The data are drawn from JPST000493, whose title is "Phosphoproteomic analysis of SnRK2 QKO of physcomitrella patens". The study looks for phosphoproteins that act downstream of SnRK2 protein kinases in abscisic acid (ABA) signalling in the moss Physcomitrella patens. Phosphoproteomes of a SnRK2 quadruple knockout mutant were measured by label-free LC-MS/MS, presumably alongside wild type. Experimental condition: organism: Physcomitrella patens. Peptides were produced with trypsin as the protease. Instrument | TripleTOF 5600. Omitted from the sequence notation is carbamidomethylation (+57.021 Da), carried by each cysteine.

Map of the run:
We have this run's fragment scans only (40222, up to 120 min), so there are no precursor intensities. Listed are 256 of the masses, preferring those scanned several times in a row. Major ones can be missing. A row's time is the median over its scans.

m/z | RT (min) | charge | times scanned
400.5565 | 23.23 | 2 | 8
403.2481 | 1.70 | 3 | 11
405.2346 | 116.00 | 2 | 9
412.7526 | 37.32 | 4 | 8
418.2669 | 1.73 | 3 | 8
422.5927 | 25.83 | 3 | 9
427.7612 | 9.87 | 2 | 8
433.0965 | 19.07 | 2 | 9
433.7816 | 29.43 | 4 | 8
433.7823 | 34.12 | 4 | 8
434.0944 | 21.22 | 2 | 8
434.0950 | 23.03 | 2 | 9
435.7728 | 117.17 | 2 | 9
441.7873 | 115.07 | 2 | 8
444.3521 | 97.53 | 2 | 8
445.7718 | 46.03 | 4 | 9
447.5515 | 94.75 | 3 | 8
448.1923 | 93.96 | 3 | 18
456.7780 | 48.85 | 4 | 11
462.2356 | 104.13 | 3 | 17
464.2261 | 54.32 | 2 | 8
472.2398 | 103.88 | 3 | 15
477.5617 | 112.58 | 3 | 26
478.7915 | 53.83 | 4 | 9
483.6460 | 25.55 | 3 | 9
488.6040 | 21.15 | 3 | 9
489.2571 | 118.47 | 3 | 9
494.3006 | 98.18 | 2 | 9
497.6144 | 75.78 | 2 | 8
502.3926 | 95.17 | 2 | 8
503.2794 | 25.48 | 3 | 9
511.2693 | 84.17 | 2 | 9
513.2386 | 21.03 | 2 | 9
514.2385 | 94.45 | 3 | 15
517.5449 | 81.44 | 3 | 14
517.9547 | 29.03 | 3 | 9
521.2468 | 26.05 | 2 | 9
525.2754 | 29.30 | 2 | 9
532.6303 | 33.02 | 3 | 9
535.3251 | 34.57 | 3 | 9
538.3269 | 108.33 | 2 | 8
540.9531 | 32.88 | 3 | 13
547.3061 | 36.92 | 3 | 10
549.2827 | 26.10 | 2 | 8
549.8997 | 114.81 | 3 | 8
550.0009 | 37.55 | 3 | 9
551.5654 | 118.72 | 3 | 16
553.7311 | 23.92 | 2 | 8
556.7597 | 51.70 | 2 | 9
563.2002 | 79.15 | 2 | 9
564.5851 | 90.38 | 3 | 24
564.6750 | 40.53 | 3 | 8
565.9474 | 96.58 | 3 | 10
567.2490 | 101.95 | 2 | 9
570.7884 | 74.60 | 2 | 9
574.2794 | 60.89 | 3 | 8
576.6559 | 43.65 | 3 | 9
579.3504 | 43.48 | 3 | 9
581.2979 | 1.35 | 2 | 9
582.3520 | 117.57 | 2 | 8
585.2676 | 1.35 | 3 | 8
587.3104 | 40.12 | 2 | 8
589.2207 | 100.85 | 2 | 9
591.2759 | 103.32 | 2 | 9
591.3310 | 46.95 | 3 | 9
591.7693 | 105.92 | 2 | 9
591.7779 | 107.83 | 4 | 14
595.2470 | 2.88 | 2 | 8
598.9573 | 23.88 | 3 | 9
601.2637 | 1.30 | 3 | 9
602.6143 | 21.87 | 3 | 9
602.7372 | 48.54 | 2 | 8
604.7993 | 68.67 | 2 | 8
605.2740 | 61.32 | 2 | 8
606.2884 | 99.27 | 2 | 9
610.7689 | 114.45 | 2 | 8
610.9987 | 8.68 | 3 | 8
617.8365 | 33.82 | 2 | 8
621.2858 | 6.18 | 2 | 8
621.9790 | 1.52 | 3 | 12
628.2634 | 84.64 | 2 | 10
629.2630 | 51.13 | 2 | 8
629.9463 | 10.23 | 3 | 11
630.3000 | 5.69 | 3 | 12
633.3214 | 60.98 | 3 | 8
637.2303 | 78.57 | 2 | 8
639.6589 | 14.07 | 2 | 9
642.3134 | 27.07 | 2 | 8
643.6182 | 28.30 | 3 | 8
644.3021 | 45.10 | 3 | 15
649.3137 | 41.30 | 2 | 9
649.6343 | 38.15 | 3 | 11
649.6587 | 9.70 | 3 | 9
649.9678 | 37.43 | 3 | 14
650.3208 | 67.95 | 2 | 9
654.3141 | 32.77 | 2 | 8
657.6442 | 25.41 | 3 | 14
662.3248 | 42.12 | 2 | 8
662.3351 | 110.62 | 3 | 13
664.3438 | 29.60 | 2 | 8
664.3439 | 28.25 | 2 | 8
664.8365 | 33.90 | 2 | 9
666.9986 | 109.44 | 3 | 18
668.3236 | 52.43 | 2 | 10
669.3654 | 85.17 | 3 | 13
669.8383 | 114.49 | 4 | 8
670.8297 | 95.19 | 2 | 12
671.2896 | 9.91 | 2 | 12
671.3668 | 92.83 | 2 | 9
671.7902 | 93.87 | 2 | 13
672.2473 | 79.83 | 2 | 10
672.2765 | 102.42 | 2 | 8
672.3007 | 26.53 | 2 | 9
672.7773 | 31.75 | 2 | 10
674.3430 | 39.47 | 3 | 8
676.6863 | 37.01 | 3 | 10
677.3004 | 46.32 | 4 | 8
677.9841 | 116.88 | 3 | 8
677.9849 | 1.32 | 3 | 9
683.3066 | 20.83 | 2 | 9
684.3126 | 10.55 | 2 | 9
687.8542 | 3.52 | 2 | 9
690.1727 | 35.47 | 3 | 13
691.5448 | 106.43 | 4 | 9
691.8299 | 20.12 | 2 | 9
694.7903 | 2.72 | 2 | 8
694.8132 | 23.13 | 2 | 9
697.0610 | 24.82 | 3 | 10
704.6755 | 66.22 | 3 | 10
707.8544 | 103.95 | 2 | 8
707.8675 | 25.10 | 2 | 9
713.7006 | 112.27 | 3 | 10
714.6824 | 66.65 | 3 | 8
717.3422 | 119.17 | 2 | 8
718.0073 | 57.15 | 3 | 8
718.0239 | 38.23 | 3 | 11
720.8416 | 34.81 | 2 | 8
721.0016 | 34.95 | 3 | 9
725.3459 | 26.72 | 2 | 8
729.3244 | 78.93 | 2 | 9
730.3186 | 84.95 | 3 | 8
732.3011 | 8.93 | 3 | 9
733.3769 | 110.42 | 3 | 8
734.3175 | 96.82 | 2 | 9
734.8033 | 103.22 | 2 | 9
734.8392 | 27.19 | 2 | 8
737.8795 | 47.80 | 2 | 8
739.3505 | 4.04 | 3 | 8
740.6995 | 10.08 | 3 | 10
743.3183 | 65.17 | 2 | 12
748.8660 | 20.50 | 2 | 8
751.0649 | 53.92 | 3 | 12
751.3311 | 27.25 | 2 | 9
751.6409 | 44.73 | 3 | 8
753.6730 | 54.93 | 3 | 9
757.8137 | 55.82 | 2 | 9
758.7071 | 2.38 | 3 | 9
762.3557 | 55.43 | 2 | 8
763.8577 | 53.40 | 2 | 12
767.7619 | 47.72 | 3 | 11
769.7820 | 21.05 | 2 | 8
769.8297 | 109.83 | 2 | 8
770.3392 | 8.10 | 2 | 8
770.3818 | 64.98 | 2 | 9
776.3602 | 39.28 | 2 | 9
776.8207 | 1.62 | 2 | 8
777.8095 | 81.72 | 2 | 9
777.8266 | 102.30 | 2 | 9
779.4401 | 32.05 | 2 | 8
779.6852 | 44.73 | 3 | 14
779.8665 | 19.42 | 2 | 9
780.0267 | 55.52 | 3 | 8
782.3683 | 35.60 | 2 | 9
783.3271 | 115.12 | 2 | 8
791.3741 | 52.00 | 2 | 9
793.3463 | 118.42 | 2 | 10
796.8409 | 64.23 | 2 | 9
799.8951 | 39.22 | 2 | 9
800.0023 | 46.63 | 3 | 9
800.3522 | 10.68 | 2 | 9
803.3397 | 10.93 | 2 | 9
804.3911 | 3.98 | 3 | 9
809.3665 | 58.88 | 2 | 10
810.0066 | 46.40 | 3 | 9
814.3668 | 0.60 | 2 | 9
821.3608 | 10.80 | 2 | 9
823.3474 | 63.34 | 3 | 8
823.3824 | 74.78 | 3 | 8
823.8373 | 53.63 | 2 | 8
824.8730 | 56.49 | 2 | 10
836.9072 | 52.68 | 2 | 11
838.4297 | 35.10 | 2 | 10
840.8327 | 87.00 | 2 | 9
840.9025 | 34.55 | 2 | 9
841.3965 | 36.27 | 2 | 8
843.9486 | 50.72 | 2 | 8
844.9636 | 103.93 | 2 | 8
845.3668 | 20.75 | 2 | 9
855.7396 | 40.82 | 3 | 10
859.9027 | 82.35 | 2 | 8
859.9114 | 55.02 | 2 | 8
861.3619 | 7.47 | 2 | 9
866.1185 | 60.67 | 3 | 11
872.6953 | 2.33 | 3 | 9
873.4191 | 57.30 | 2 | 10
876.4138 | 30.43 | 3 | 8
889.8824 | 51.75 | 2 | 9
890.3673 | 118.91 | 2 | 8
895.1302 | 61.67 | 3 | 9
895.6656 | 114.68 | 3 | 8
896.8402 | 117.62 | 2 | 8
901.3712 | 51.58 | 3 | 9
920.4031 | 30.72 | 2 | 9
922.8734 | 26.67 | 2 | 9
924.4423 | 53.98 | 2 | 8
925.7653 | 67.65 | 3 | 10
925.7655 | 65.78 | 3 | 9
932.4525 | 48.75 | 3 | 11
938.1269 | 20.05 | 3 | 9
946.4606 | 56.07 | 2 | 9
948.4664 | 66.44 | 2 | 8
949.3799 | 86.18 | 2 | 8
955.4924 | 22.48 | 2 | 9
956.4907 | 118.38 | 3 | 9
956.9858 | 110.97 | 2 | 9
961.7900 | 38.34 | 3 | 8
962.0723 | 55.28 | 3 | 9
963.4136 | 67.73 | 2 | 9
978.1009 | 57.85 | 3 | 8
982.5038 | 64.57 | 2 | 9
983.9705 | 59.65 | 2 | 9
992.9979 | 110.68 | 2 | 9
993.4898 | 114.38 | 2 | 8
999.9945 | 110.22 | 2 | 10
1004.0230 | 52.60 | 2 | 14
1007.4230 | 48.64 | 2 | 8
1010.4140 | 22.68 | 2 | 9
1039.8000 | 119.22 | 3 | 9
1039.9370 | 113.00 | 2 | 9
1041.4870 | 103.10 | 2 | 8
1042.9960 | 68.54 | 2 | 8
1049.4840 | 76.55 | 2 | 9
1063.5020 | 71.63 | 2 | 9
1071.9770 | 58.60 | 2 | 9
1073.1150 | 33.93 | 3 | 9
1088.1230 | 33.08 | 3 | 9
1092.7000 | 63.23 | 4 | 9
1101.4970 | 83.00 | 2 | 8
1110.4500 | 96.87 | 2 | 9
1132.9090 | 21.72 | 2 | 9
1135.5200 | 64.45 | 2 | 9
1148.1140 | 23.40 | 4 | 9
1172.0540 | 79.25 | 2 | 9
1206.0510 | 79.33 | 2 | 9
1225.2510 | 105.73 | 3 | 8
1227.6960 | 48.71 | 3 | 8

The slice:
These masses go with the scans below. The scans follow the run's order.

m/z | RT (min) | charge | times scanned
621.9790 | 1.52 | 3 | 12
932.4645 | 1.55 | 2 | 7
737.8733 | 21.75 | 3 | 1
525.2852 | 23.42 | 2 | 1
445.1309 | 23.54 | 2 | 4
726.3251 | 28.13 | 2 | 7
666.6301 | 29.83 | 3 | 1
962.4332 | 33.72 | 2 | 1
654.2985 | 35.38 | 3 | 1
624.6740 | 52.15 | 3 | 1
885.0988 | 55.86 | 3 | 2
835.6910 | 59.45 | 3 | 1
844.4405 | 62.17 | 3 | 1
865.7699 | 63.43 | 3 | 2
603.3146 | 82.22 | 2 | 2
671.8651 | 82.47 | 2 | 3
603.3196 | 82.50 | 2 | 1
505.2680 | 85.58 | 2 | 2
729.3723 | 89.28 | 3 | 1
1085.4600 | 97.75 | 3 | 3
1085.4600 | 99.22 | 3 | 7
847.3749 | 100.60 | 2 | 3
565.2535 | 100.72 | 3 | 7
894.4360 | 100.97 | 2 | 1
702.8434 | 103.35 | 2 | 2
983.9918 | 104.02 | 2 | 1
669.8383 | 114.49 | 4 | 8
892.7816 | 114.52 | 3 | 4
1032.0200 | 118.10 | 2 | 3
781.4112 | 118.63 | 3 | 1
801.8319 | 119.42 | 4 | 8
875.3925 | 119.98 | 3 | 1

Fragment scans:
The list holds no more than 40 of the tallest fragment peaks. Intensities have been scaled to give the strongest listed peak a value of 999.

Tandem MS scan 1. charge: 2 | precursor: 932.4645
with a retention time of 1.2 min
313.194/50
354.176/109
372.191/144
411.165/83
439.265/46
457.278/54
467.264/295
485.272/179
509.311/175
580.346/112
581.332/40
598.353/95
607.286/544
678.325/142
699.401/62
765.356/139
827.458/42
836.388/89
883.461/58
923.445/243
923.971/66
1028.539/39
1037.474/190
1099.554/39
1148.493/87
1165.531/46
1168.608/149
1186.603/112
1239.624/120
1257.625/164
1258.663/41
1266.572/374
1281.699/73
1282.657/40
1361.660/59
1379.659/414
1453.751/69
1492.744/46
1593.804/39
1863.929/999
Top hit: AAQTIITQNSASAPVS(ph)PK (near certain, 99%)
Marked peaks: b4-H2O+ 354.176, b4+ 372.191, y3+ 411.165, a5+ 457.278, b5-H2O+ 467.264, b5+ 485.272, y5-H3PO4+ 509.311, b6-H2O+ 580.346, b6-NH3+ 581.332, b6+ 598.353, y5+ 607.286, y6+ 678.325, b7+ 699.401, y7+ 765.356, b8+ 827.458, y8+ 836.388, p-H3PO4++ 883.461, p-H2O++ 923.445, b10+ 1028.539, y10+ 1037.474, b11+ 1099.554, y11-NH3+ 1148.493, y11+ 1165.531, b12-H2O+ 1168.608, b12+ 1186.603, b13-H2O+ 1239.624, b13+ 1257.625, y12+ 1266.572, y13-H3PO4+ 1281.699, y13-H2O+ 1361.660, y13+ 1379.659, b15+ 1453.751, y14+ 1492.744, y15+ 1593.804, p+ 1863.929

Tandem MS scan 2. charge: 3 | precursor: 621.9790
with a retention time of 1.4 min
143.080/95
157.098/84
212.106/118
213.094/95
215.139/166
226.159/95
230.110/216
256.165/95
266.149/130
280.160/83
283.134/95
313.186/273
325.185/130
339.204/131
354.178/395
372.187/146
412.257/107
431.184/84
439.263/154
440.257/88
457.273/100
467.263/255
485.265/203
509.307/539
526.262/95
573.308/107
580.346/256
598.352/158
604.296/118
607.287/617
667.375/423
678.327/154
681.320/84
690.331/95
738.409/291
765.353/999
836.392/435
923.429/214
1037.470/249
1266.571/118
Same neutral mass as scan 1, in a different charge state and at about the same time. The peaks in common include scan 1's b5+, b6+, y5+, y6+, y7+, y8+, y10+ and y12+.
Top hit: AAQTIITQNSASAPVS(ph)PK (near certain, 99%)
Marked peaks: b2+ 143.080, y3-H3PO4++ 157.098, internal TI 215.139, y3-H3PO4+ 313.186, b4-H2O+ 354.178, b4+ 372.187, y4-H3PO4+ 412.257, a5+ 457.273, b5-H2O+ 467.263, b5+ 485.265, y5-H3PO4+ 509.307, b6-H2O+ 580.346, b6+ 598.352, y5+ 607.287, y7-H3PO4+ 667.375, y6+ 678.327, y13-H2O++ 681.320, y13++ 690.331, y8-H3PO4+ 738.409, y7+ 765.353, y8+ 836.392, y9+ 923.429, y10+ 1037.470, y12+ 1266.571

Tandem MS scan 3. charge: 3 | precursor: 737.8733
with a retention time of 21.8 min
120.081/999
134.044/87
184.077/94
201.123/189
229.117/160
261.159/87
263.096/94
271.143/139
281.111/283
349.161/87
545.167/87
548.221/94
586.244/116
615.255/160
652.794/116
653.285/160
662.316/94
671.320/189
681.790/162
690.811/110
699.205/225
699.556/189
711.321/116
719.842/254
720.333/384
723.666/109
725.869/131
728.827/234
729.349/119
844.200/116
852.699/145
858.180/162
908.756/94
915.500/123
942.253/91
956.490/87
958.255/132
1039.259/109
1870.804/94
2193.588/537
Top hit: no peptide assigned

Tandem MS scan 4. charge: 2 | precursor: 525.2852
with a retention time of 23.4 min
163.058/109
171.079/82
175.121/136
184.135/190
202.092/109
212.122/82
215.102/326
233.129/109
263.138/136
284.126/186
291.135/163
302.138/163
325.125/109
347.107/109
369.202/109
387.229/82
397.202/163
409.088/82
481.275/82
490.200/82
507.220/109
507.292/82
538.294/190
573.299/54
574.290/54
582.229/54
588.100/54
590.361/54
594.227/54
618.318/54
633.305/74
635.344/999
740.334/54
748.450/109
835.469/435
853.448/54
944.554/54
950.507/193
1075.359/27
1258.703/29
Top hit: VDSLPYSIR (near certain, 99%)
Marked peaks: y1+ 175.121, b2+ 215.102, b3-H2O+ 284.126, b3+ 302.138, b4-H2O+ 397.202, y4+ 538.294, y5-NH3+ 618.318, y5+ 635.344, y6+ 748.450, y7+ 835.469, y8+ 950.507

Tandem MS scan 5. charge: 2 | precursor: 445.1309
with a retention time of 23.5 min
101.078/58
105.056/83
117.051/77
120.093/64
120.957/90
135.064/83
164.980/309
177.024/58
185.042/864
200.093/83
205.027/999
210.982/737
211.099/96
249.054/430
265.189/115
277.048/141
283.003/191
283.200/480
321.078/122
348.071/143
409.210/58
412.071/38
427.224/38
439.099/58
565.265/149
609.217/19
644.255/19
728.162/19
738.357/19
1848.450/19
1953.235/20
Top hit: unassigned

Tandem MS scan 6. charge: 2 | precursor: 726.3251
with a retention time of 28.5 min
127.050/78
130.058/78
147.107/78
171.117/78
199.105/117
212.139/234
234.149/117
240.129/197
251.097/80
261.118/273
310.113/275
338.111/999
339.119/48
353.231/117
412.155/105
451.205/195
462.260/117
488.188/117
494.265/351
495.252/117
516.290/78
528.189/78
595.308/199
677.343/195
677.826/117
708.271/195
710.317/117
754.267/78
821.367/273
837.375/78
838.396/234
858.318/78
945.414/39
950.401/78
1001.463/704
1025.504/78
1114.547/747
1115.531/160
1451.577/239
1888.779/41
Top hit: S(ph)GILYQDTPYSK (near certain, 99%)
Marked peaks: b2-H3PO4+ 127.050, y2+ 234.149, a3+ 310.113, b3+ 338.111, y4+ 494.265, b5-H3PO4+ 516.290, y5+ 595.308, p-H3PO4++ 677.343, y7-NH3+ 821.367, y7+ 838.396, y8+ 1001.463, y9+ 1114.547

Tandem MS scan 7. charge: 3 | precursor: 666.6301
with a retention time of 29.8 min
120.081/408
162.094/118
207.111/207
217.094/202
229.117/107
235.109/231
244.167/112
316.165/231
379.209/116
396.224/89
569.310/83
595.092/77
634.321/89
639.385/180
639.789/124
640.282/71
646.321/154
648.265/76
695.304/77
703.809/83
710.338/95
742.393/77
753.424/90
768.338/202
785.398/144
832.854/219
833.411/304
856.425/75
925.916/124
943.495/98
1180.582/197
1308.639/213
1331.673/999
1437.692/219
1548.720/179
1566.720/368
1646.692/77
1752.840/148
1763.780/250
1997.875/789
Top hit: FSVEEQGSYAPTRS(ph)FGR (toss-up, 45%) / FSVEEQGSYAPT(ph)RSFGR (long shot, 20%) / FSVEEQGS(ph)YAPTRSFGR (long shot, 20%)
The doubt is over which residue is modified.
Marked peaks, assuming the first: imm. F 120.081, a2+ 207.111, b2-H2O+ 217.094, internal VE 229.117, b2+ 235.109, b3-H2O+ 316.165, y3+ 379.209, y11++ 639.789, y12-NH3++ 695.304, y12++ 703.809, y13++ 768.338, y14++ 832.854, y15-H3PO4++ 833.411, y16++ 925.916, y11-H3PO4+ 1180.582, y12-H3PO4+ 1308.639, y13-H3PO4+ 1437.692, y14-H3PO4+ 1566.720, y14-H2O+ 1646.692, y16-H3PO4+ 1752.840, y15+ 1763.780, p+ 1997.875

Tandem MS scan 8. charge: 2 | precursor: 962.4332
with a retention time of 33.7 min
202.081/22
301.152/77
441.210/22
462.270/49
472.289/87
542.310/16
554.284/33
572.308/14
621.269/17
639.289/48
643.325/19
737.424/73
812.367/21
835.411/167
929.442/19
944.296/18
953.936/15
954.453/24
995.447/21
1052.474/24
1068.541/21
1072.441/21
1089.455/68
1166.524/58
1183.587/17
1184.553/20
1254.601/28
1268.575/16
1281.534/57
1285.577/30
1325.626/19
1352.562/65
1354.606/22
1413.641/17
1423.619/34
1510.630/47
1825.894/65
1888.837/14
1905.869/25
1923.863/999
Top hit: SNVLSAADNGCPVS(ph)PLSR (near certain, 98%)
Marked peaks: b2+ 202.081, b3+ 301.152, y4+ 472.289, b6-H2O+ 554.284, b6+ 572.308, y5-H2O+ 621.269, y5+ 639.289, y7-H3PO4+ 737.424, y15++ 812.367, y7+ 835.411, b10+ 929.442, p-NH3++ 953.936, y8+ 995.447, y9+ 1052.474, y10-H3PO4+ 1068.541, b11-NH3+ 1072.441, b11+ 1089.455, y10+ 1166.524, y12-H3PO4+ 1254.601, b13-NH3+ 1268.575, y11+ 1281.534, b13+ 1285.577, y13-H3PO4+ 1325.626, y12+ 1352.562, b14-H3PO4+ 1354.606, y13+ 1423.619, y14+ 1510.630, p+ 1923.863

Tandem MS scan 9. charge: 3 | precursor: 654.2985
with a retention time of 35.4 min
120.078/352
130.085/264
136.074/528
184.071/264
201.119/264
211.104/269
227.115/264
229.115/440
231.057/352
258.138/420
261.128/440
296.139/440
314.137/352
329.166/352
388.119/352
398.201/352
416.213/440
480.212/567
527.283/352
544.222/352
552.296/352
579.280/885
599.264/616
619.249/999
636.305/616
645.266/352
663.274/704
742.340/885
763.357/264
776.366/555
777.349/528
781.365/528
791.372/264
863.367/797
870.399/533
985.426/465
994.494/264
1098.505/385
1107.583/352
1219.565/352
Top hit: KEEEM(ox)ISLDQYVEGM(ox)K (very likely, 90%)
Marked peaks: y1-NH3+ 130.085, imm. Y 136.074, y4-CH4SO+ 416.213, y4+ 480.212, y5+ 579.280, b5-CH4SO+ 599.264, b5-H2O+ 645.266, b5+ 663.274, y6+ 742.340, b7+ 863.367, y7+ 870.399, y8+ 985.426, y9+ 1098.505, b10+ 1219.565

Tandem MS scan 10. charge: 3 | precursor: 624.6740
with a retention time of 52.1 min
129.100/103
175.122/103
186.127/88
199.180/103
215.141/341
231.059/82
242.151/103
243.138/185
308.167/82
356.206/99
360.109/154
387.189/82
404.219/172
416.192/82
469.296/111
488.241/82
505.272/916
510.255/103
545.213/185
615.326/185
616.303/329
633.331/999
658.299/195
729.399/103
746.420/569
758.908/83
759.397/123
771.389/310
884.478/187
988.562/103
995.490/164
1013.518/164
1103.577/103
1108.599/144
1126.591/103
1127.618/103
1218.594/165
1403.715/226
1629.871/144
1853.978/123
Top hit: ELLIGKDDELLQTQTR (near certain, 99%)
Marked peaks: y1+ 175.122, a2+ 215.141, internal DD 231.059, internal LQ 242.151, b2+ 243.138, y5-H2O++ 308.167, y3+ 404.219, b4+ 469.296, y4-NH3+ 488.241, y4+ 505.272, y5-H2O+ 615.326, y5-NH3+ 616.303, y5+ 633.331, y6-NH3+ 729.399, y6+ 746.420, y13++ 758.908, b8+ 884.478, b9-H2O+ 995.490, b9+ 1013.518, y9+ 1103.577, b10-H2O+ 1108.599, b10+ 1126.591, y10+ 1218.594, y12+ 1403.715, y14+ 1629.871

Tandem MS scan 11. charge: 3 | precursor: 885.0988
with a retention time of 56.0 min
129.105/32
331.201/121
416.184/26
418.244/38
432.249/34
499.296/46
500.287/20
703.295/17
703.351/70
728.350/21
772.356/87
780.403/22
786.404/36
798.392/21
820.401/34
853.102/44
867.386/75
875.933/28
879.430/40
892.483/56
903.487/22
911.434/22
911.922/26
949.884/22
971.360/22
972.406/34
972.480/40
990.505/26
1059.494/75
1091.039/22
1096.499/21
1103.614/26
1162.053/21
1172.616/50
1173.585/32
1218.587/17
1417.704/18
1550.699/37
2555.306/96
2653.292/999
Top hit: RSSLGSDS(ph)PLRQADISALESATPSK (likely, 80%)
Marked peaks: y3+ 331.201, y4+ 432.249, b8-H3PO4+ 772.356, b16-NH3++ 867.386, p-NH3+++ 879.430, y17++ 892.483, y9+ 903.487, b17++ 911.434, y10+ 990.505, y21-H2O++ 1096.499, y11+ 1103.614, b22++ 1162.053, b11-H2O+ 1218.587, y14+ 1417.704, b14+ 1550.699, p+ 2653.292

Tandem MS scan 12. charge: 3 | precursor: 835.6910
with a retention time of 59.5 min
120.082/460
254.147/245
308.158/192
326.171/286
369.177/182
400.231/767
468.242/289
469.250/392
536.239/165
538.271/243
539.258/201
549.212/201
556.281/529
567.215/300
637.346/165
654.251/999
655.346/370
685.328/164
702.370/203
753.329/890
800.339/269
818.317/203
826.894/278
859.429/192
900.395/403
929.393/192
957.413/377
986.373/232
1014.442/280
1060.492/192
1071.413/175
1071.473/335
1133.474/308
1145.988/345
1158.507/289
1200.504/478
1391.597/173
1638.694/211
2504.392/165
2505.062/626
Top hit: DVPGVGSGTEDEGFSGGGFVSS(ph)PQR (near certain, 98%)
Marked peaks: imm. F 120.082, b4+ 369.177, y3+ 400.231, b5+ 468.242, y4-H3PO4+ 469.250, y10++ 536.239, y4-H2O+ 549.212, y5-H3PO4+ 556.281, y5+ 654.251, y6-H3PO4+ 655.346, y6+ 753.329, y8-H3PO4+ 859.429, y7+ 900.395, y8+ 957.413, b11+ 1014.442, y10+ 1071.473, y23++ 1145.988, y11+ 1158.507, b13+ 1200.504, p+ 2505.062

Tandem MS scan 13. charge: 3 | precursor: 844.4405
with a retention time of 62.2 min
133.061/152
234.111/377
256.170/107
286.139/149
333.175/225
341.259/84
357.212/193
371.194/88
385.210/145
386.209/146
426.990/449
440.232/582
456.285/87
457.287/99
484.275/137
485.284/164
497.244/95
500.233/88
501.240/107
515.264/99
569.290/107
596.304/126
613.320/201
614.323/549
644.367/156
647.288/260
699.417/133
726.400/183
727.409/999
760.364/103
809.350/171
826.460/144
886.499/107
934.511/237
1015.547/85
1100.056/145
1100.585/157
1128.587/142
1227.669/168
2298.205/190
Top hit: VVGIDLGTTNSAVAAM(ox)EGGKPTIVTN (very likely, 90%)
Marked peaks: y1+ 133.061, y2+ 234.111, b3+ 256.170, internal GID 286.139, y3+ 333.175, internal VGID 385.210, a5+ 456.285, b5+ 484.275, y6+ 644.367, y9+ 886.499, y10+ 1015.547, b23++ 1100.056, b12+ 1128.587, b13+ 1227.669, b24+ 2298.205

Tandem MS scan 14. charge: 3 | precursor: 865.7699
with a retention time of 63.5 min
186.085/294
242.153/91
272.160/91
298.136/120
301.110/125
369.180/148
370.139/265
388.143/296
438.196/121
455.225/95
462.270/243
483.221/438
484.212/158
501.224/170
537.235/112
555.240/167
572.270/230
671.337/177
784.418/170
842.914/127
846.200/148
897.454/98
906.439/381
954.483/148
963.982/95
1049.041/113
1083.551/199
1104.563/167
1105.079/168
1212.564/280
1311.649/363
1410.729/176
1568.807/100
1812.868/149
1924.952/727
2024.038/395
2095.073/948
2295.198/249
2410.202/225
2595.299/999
Top hit: NADSIAVIQDGTVVEEGTHNDLVAK (near certain, 99%)
Marked peaks: b2+ 186.085, internal SIA 272.160, b3+ 301.110, b4-H2O+ 370.139, b4+ 388.143, b5-H2O+ 483.221, b5-NH3+ 484.212, b5+ 501.224, b6-NH3+ 555.240, b6+ 572.270, b7+ 671.337, b8+ 784.418, y17-H2O++ 897.454, y17++ 906.439, y9+ 954.483, y10+ 1083.551, y21++ 1104.563, y11+ 1212.564, y12+ 1311.649, y13+ 1410.729, y15+ 1568.807, y18+ 1924.952, y19+ 2024.038, y20+ 2095.073, y22+ 2295.198, y23+ 2410.202

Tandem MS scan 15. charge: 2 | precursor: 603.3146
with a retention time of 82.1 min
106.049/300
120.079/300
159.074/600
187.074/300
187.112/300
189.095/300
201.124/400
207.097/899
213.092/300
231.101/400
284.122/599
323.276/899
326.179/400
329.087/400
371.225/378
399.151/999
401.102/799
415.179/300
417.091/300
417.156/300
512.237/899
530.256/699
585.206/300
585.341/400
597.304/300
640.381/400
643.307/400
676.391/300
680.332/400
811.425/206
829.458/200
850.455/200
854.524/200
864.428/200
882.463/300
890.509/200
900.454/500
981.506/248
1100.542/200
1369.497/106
Top hit: DAETIISVAVTS (near certain, 99%)
Marked peaks: y1+ 106.049, a2+ 159.074, b2+ 187.074, internal IS 201.124, y2+ 207.097, internal ISVA 371.225, b4-H2O+ 399.151, b4+ 417.156, b5-H2O+ 512.237, b5+ 530.256, y7+ 676.391, b8-H2O+ 811.425, b9-H2O+ 882.463, y9+ 890.509, b9+ 900.454, b10-H2O+ 981.506

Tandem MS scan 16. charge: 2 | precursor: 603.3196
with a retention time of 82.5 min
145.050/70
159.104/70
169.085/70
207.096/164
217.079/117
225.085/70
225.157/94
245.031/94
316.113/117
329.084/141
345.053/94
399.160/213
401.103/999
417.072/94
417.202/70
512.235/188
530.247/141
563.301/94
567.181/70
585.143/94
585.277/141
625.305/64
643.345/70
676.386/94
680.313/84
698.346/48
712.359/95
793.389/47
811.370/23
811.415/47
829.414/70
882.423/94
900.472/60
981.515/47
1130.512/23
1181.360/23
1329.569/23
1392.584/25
Same precursor as scan 15 and at about the same time. Recurring here: scan 15's b5+, b9+, y2+ and y7+.
Top hit: DAETIISVAVTS (very likely, 90%)
Marked peaks: y2+ 207.096, b3+ 316.113, b5-H2O+ 512.235, b5+ 530.247, y6+ 563.301, y7+ 676.386, b7-H2O+ 712.359, b8-H2O+ 811.415, b8+ 829.414, b9+ 900.472, b10-H2O+ 981.515

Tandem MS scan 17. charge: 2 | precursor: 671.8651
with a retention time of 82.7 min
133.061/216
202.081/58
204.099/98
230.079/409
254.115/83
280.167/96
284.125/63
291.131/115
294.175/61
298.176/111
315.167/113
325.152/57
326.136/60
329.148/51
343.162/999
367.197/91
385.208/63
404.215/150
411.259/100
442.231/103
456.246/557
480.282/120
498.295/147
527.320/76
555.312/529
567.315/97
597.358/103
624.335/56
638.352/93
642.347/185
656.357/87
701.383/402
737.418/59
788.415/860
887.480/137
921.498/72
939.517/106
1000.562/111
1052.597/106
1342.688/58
Top hit: NDIIVSPSILSAN (near certain, 99%)
Marked peaks: y1+ 133.061, a2+ 202.081, y2+ 204.099, b2+ 230.079, internal PSI-H2O 280.167, y3+ 291.131, internal PSI 298.176, a3+ 315.167, b3-H2O+ 325.152, b3-NH3+ 326.136, b3+ 343.162, internal SPSI 385.208, y4+ 404.215, internal PSIL 411.259, b4+ 456.246, internal PSILS 498.295, a5+ 527.320, b5+ 555.312, b6-H2O+ 624.335, b6+ 642.347, y7+ 701.383, y8+ 788.415, y9+ 887.480, b9-H2O+ 921.498, b9+ 939.517, y10+ 1000.562, b10+ 1052.597

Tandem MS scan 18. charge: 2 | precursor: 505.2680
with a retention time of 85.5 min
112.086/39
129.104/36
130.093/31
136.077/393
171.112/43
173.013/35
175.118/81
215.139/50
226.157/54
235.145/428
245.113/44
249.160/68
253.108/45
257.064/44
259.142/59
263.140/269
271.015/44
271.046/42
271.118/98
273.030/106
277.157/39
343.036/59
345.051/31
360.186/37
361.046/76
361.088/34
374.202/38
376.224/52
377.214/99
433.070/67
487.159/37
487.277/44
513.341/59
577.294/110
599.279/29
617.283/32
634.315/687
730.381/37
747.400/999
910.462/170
Top hit: VYLGAETTR (near certain, 99%)
Marked peaks: imm. R-NH3 112.086, imm. Y 136.077, internal LG 171.112, y1+ 175.118, a2+ 235.145, internal YL-CO 249.160, y2-NH3+ 259.142, b2+ 263.140, internal YL 277.157, y3-NH3+ 360.186, y7++ 374.202, b3+ 376.224, y3+ 377.214, y5+ 577.294, y6-NH3+ 617.283, y6+ 634.315, y7+ 747.400, y8+ 910.462

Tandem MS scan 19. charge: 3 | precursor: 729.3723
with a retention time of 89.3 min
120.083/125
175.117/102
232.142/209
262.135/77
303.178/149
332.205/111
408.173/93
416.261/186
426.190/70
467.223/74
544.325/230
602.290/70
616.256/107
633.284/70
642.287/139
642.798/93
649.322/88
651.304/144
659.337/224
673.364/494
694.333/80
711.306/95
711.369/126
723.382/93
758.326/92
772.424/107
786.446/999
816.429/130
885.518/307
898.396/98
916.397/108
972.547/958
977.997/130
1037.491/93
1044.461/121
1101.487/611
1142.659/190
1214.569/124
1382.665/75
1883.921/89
Top hit: M(ox)M(ox)LAHAASAQGISVIEQIAGR (near certain, 99%)
Marked peaks: y1+ 175.117, y2+ 232.142, y3+ 303.178, y4+ 416.261, y5+ 544.325, b5+ 616.256, b13-H2O++ 642.287, b13-NH3++ 642.798, b13++ 651.304, y6+ 673.364, b7-CH4SO+ 694.333, p-H2O+++ 723.382, b7+ 758.326, y7+ 786.446, y8+ 885.518, b9-H2O+ 898.396, b9+ 916.397, y9+ 972.547, b19++ 977.997, b11-CH4SO+ 1037.491, b10+ 1044.461, b11+ 1101.487, y11+ 1142.659, b12+ 1214.569, b14-H2O+ 1382.665, b18+ 1883.921

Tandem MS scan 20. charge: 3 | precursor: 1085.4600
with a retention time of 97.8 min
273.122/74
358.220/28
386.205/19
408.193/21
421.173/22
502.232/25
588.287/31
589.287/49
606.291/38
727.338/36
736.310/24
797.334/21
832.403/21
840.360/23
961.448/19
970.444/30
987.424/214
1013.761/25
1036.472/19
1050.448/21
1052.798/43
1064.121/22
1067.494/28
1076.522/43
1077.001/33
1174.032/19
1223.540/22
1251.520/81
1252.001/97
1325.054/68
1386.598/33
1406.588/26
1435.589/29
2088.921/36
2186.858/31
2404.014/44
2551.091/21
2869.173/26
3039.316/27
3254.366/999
Top hit: SQGLGYFGGSNPFEAATM(ox)GS(ph)THEQDEEALK (toss-up, 40%) / SQGLGYFGGSNPFEAATM(ox)GST(ph)HEQDEEALK (long shot, 20%) / SQGLGYFGGSNPFEAAT(ph)M(ox)GSTHEQDEEALK (long shot, 15%) / SQGLGYFGGS(ph)NPFEAATM(ox)GSTHEQDEEALK (long shot, 10%)
The doubt is over which residue is modified.
Marked peaks, assuming the first: b3+ 273.122, b4+ 386.205, y7-NH3++ 408.193, b6-H2O+ 588.287, b6+ 606.291, y7+ 832.403, y8+ 961.448, y28+++ 1013.761, b11-H2O+ 1050.448, p-H3PO4+++ 1052.798, y22-H3PO4++ 1174.032, y23++ 1251.520, y24++ 1325.054, y25++ 1406.588, y19-H3PO4+ 2088.921, y19+ 2186.858, y23-H3PO4+ 2404.014, y24-H3PO4+ 2551.091, y26+ 2869.173, y28+ 3039.316, p+ 3254.366

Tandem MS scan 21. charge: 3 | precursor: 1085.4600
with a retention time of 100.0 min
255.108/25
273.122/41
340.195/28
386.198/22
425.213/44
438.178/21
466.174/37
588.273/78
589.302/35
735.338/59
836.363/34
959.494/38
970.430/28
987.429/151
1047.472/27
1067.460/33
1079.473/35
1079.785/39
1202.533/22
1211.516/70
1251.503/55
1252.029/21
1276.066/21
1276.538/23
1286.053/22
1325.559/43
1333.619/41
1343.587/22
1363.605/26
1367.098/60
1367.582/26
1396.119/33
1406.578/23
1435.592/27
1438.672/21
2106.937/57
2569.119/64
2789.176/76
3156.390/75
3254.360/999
Top hit: SQGLGYFGGS(ph)NPFEAATM(ox)GSTHEQDEEALK (toss-up, 40%) / S(ph)QGLGYFGGSNPFEAATM(ox)GSTHEQDEEALK (long shot, 10%) / SQGLGYFGGSNPFEAAT(ph)M(ox)GSTHEQDEEALK (long shot, 5%)
The doubt is over which residue is modified.
Marked peaks, assuming the first: b3-H2O+ 255.108, b3+ 273.122, b4+ 386.198, b5-H2O+ 425.213, b6-H2O+ 588.273, b7-H2O+ 735.338, p-H2O+++ 1079.473, p-NH3+++ 1079.785, y23-H3PO4++ 1202.533, y23++ 1251.503, y24-H3PO4++ 1276.066, y12+ 1343.587, y25++ 1406.578, y19+ 2106.937, p+ 3254.360

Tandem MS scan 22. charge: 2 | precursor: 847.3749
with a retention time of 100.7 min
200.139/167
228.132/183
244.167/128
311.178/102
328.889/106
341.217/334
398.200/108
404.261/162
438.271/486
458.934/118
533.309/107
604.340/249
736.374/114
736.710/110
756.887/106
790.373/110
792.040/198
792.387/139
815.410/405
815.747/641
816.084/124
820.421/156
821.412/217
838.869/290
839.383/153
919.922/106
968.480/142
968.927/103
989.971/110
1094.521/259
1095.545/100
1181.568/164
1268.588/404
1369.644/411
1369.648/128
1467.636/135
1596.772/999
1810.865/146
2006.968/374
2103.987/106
Top hit: NLTS(ph)SGSFSEAETRK (long shot, 30%) / NLTSSGS(ph)FSEAETRK (long shot, 20%) / NLTSS(ph)GSFSEAETRK (long shot, 20%) / NLT(ph)SSGSFSEAETRK (long shot, 15%)
The doubt is over which residue is modified.
Marked peaks, assuming the first: a2+ 200.139, b2+ 228.132, b4-H3PO4+ 398.200, y3+ 404.261, y4+ 533.309, y5+ 604.340, y7+ 820.421, p-NH3++ 838.869, y10-NH3+ 1094.521

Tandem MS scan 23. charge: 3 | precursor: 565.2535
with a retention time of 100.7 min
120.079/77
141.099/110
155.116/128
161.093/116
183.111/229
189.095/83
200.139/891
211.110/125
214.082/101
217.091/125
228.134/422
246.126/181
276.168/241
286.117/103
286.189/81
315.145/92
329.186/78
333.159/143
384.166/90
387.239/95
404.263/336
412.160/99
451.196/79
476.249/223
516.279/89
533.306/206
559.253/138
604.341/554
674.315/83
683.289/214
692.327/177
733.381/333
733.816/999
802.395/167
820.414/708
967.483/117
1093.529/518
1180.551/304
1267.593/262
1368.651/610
Top hit: NLTSSGS(ph)FSEAETRK (likely, 75%) / NLTSS(ph)GSFSEAETRK (long shot, 15%) / NLTS(ph)SGSFSEAETRK (long shot, 5%)
The doubt is over which residue is modified.
Marked peaks, assuming the first: imm. F 120.079, a2+ 200.139, b2-NH3+ 211.110, b2+ 228.134, y2-NH3+ 286.189, b3+ 329.186, y3-NH3+ 387.239, y3+ 404.263, y4-NH3+ 516.279, y4+ 533.306, p-H2O+++ 559.253, y5+ 604.341, y12++ 683.289, y6+ 733.381, y13++ 733.816, y7-H2O+ 802.395, y7+ 820.414, y8+ 967.483, y10-H3PO4+ 1093.529, y11-H3PO4+ 1180.551, y12-H3PO4+ 1267.593, y13-H3PO4+ 1368.651

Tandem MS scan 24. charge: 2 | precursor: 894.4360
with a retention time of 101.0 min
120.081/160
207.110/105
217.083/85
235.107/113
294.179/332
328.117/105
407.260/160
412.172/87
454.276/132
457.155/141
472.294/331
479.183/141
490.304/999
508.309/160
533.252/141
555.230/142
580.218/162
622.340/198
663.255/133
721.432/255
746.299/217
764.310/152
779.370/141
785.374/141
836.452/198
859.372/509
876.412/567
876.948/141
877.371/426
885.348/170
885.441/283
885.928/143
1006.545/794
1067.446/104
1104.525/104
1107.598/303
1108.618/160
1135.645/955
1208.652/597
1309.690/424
Top hit: SFDETTTIGDVNTLFK (near certain, 99%)
Marked peaks: imm. F 120.081, a2+ 207.110, b2+ 235.107, y2+ 294.179, y3+ 407.260, b4+ 479.183, y4-H2O+ 490.304, y4+ 508.309, b5+ 580.218, y5+ 622.340, b6-H2O+ 663.255, y6+ 721.432, b7-H2O+ 764.310, y7+ 836.452, b8-H2O+ 877.371, p-H2O++ 885.441, p-NH3++ 885.928, y9+ 1006.545, b10+ 1067.446, y10+ 1107.598, y11+ 1208.652, y12+ 1309.690

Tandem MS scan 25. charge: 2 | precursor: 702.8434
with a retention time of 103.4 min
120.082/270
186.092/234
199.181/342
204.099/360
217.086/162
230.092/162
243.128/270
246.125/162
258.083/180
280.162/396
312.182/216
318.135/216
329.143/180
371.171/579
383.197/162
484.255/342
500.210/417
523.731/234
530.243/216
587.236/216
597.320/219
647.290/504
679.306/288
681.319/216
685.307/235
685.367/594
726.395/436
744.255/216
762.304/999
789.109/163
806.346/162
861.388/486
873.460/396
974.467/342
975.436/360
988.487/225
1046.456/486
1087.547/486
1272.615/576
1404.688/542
Top hit: LIPCLEFDVNAN (near certain, 99%)
Marked peaks: imm. F 120.082, a2+ 199.181, y2+ 204.099, y3+ 318.135, b4+ 484.255, internal PCLEF 647.290, y6+ 679.306, b6+ 726.395, b7+ 873.460, b8+ 988.487, b9+ 1087.547, b11+ 1272.615, p+ 1404.688

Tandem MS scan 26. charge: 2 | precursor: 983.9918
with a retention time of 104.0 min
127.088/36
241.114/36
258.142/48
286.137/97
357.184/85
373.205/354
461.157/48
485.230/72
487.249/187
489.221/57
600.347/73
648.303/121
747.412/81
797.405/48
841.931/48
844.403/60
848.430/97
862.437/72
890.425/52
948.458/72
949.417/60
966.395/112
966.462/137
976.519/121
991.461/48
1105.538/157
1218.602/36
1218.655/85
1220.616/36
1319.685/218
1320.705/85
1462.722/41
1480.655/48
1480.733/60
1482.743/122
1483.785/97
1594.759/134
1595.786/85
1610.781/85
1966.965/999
Top hit: DAVAQYTLEQTFLNPEK (near certain, 99%)
Marked peaks: a3+ 258.142, b3+ 286.137, y3+ 373.205, b5+ 485.230, y4+ 487.249, b6+ 648.303, y6+ 747.412, y13-NH3++ 797.405, b8-H2O+ 844.403, b8+ 862.437, y8+ 976.519, b9+ 991.461, y9+ 1105.538, y10+ 1218.655, y11+ 1319.685, b13-H2O+ 1462.722, b13+ 1480.733, y12+ 1482.743, b14+ 1594.759, y13+ 1610.781, p+ 1966.965

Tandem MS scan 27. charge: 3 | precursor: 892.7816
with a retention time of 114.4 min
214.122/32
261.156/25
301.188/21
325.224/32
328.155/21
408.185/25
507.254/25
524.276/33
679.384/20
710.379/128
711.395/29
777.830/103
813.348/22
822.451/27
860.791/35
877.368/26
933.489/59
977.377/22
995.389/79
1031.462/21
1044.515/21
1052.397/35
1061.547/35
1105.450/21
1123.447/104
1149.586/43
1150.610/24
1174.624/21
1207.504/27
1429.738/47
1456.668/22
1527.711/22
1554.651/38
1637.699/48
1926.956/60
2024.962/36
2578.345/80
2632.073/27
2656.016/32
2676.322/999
Top hit: GGVNPVKPGTNQPGTLQGGGT(ph)RYVGGK (very likely, 90%)
Marked peaks: b3+ 214.122, y3+ 261.156, b4+ 328.155, b5-NH3+ 408.185, b6-NH3+ 507.254, b6+ 524.276, y6+ 679.384, y10-H3PO4+ 933.489, y10+ 1031.462, y11-H3PO4+ 1061.547, b12+ 1149.586, y12-H3PO4+ 1174.624, y15-H3PO4+ 1429.738, y15+ 1527.711, y20-H3PO4+ 1926.956, y20+ 2024.962, p+ 2676.322

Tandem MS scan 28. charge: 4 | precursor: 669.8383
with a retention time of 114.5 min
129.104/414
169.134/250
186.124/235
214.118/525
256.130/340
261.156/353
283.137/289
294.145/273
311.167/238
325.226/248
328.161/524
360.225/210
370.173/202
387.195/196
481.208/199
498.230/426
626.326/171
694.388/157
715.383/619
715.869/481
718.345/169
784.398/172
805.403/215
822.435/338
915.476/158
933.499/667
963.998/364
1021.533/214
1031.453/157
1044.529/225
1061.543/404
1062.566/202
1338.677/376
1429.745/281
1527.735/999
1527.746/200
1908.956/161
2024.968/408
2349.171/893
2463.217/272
The same neutral mass as scan 27, at another charge and at about the same time. The peaks in common include scan 27's b3+, b4+, y3+, y10+, y15+ and y20+.
Top hit: GGVNPVKPGTNQPGTLQGGGT(ph)RYVGGK (very likely, 90%)
Marked peaks: y1-H2O+ 129.104, a3+ 186.124, b3+ 214.118, internal PGT 256.130, y3+ 261.156, internal PVK 325.226, b4+ 328.161, y4+ 360.225, internal PGTN 370.173, internal PGTNQ 498.230, y15-H3PO4++ 715.383, y21+++ 718.345, y19-H3PO4++ 915.476, y10-H3PO4+ 933.499, y20-H3PO4++ 963.998, b11+ 1021.533, y10+ 1031.453, y11-H3PO4+ 1061.543, y15-H3PO4+ 1429.745, y15+ 1527.735, y20+ 2024.968, y23+ 2349.171, y24+ 2463.217

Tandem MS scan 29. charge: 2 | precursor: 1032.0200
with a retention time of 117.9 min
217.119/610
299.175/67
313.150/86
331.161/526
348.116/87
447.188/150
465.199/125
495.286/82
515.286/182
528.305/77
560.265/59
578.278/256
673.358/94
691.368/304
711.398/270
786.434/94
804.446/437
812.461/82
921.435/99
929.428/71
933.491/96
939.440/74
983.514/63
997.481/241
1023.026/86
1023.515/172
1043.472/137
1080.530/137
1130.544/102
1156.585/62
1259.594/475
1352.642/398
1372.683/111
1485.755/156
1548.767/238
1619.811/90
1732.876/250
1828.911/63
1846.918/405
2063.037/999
Top hit: DYSVILIEM(ox)GNTPVALNPT (near certain, 99%)
Marked peaks: y2+ 217.119, y3-H2O+ 313.150, y3+ 331.161, b3-H2O+ 348.116, b4-H2O+ 447.188, b4+ 465.199, y5+ 515.286, b5-H2O+ 560.265, b5+ 578.278, b6-H2O+ 673.358, b6+ 691.368, y7+ 711.398, b7-H2O+ 786.434, b7+ 804.446, y8+ 812.461, b8+ 933.491, y10+ 983.514, p-H2O++ 1023.026, p-NH3++ 1023.515, b9+ 1080.530, y11+ 1130.544, y12+ 1259.594, b12+ 1352.642, y13+ 1372.683, y14+ 1485.755, b14+ 1548.767, b15+ 1619.811, b16+ 1732.876, b17-H2O+ 1828.911, b17+ 1846.918, p+ 2063.037

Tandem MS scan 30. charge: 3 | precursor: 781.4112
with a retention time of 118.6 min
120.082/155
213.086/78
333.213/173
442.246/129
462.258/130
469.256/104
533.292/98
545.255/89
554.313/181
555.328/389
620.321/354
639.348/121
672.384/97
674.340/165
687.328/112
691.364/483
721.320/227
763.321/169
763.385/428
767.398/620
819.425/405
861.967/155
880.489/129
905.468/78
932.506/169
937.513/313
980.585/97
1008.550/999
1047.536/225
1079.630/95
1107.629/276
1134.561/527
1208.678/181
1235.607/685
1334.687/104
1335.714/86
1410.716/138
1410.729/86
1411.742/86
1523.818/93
Top hit: RGVELPDLGAVTSDIQASAESVK (near certain, 99%)
Marked peaks: internal PD 213.086, y3+ 333.213, b4+ 442.246, y4+ 462.258, b9++ 469.256, y5+ 533.292, b11++ 554.313, b5+ 555.328, y6+ 620.321, b13-H2O++ 639.348, y7-NH3+ 674.340, y7+ 691.364, b7+ 767.398, y8+ 819.425, b17++ 861.967, b8+ 880.489, b18++ 905.468, y9+ 932.506, b9+ 937.513, b10+ 1008.550, y10+ 1047.536, a11+ 1079.630, b11+ 1107.629, y11+ 1134.561, b12+ 1208.678, y12+ 1235.607, y13+ 1334.687, b14+ 1410.716, b15+ 1523.818

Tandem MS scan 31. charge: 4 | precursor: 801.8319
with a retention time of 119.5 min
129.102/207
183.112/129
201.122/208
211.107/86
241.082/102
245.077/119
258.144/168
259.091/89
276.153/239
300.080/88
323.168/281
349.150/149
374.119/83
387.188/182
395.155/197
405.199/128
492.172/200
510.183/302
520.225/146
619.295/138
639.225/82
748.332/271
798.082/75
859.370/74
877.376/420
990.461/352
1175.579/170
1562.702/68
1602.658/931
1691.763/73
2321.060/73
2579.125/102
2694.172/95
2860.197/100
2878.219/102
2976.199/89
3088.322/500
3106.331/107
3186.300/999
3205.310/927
Top hit: ELDDLELSNGDGTNEIQEQECS(ph)LGDSEK (toss-up, 45%) / ELDDLELSNGDGTNEIQEQECSLGDS(ph)EK (long shot, 15%)
The doubt is over which residue is modified.
Marked peaks, assuming the first: y1-H2O+ 129.102, y2-H2O+ 258.144, y2+ 276.153, y8-H3PO4+ 877.376, b15+ 1602.658

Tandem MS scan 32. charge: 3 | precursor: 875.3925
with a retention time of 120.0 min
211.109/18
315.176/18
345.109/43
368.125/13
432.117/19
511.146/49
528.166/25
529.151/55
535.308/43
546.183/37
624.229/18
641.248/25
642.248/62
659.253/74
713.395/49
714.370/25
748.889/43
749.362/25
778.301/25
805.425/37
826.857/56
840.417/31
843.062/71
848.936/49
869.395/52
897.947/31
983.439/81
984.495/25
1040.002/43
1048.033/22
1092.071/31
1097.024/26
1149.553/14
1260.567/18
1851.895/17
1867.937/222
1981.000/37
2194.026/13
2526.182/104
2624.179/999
Top hit: DGGDSNLGNSLS(ph)NEDLSRPSERPK (very likely, 90%)
Marked peaks: b4+ 345.109, internal SLS(ph) 368.125, b6-H2O+ 528.166, b6-NH3+ 529.151, y9++ 535.308, b6+ 546.183, b7-H2O+ 641.248, b7-NH3+ 642.248, b7+ 659.253, y6+ 713.395, y12++ 714.370, y13-H3PO4++ 748.889, y14-H3PO4++ 805.425, y15-H3PO4++ 848.936, p-H2O+++ 869.395, y17++ 983.439, y18++ 1040.002, y19-H3PO4++ 1048.033, y19++ 1097.024, y17-H3PO4+ 1867.937, y18-H3PO4+ 1981.000, p+ 2624.179

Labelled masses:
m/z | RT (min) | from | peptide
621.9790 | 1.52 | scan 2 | AAQTIITQNSASAPVS(ph)PK
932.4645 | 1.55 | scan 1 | AAQTIITQNSASAPVS(ph)PK
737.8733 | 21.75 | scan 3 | not assigned
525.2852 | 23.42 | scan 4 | VDSLPYSIR
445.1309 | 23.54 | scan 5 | not assigned
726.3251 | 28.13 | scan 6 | S(ph)GILYQDTPYSK
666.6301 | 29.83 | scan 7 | FSVEEQGSYAPTRS(ph)FGR (site uncertain)
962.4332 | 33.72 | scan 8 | SNVLSAADNGCPVS(ph)PLSR
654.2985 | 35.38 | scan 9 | KEEEM(ox)ISLDQYVEGM(ox)K
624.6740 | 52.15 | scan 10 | ELLIGKDDELLQTQTR
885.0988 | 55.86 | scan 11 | RSSLGSDS(ph)PLRQADISALESATPSK (uncertain)
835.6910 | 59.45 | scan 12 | DVPGVGSGTEDEGFSGGGFVSS(ph)PQR
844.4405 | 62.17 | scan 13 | VVGIDLGTTNSAVAAM(ox)EGGKPTIVTN
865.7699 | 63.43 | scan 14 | NADSIAVIQDGTVVEEGTHNDLVAK
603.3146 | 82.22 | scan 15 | DAETIISVAVTS
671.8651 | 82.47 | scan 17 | NDIIVSPSILSAN
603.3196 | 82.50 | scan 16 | DAETIISVAVTS
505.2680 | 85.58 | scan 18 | VYLGAETTR
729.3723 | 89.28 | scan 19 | M(ox)M(ox)LAHAASAQGISVIEQIAGR
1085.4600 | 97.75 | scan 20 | SQGLGYFGGSNPFEAATM(ox)GS(ph)THEQDEEALK (site uncertain)
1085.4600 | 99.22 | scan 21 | SQGLGYFGGS(ph)NPFEAATM(ox)GSTHEQDEEALK (only a guess)
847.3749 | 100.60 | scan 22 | NLTS(ph)SGSFSEAETRK (site uncertain)
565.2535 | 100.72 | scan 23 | NLTSSGS(ph)FSEAETRK (site uncertain)
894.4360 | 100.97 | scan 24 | SFDETTTIGDVNTLFK
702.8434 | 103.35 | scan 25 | LIPCLEFDVNAN
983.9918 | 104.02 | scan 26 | DAVAQYTLEQTFLNPEK
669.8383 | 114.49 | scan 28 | GGVNPVKPGTNQPGTLQGGGT(ph)RYVGGK
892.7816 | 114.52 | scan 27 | GGVNPVKPGTNQPGTLQGGGT(ph)RYVGGK
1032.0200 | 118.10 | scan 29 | DYSVILIEM(ox)GNTPVALNPT
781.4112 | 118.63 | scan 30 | RGVELPDLGAVTSDIQASAESVK
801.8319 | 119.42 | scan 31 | ELDDLELSNGDGTNEIQEQECS(ph)LGDSEK (only a guess)
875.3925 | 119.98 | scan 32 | DGGDSNLGNSLS(ph)NEDLSRPSERPK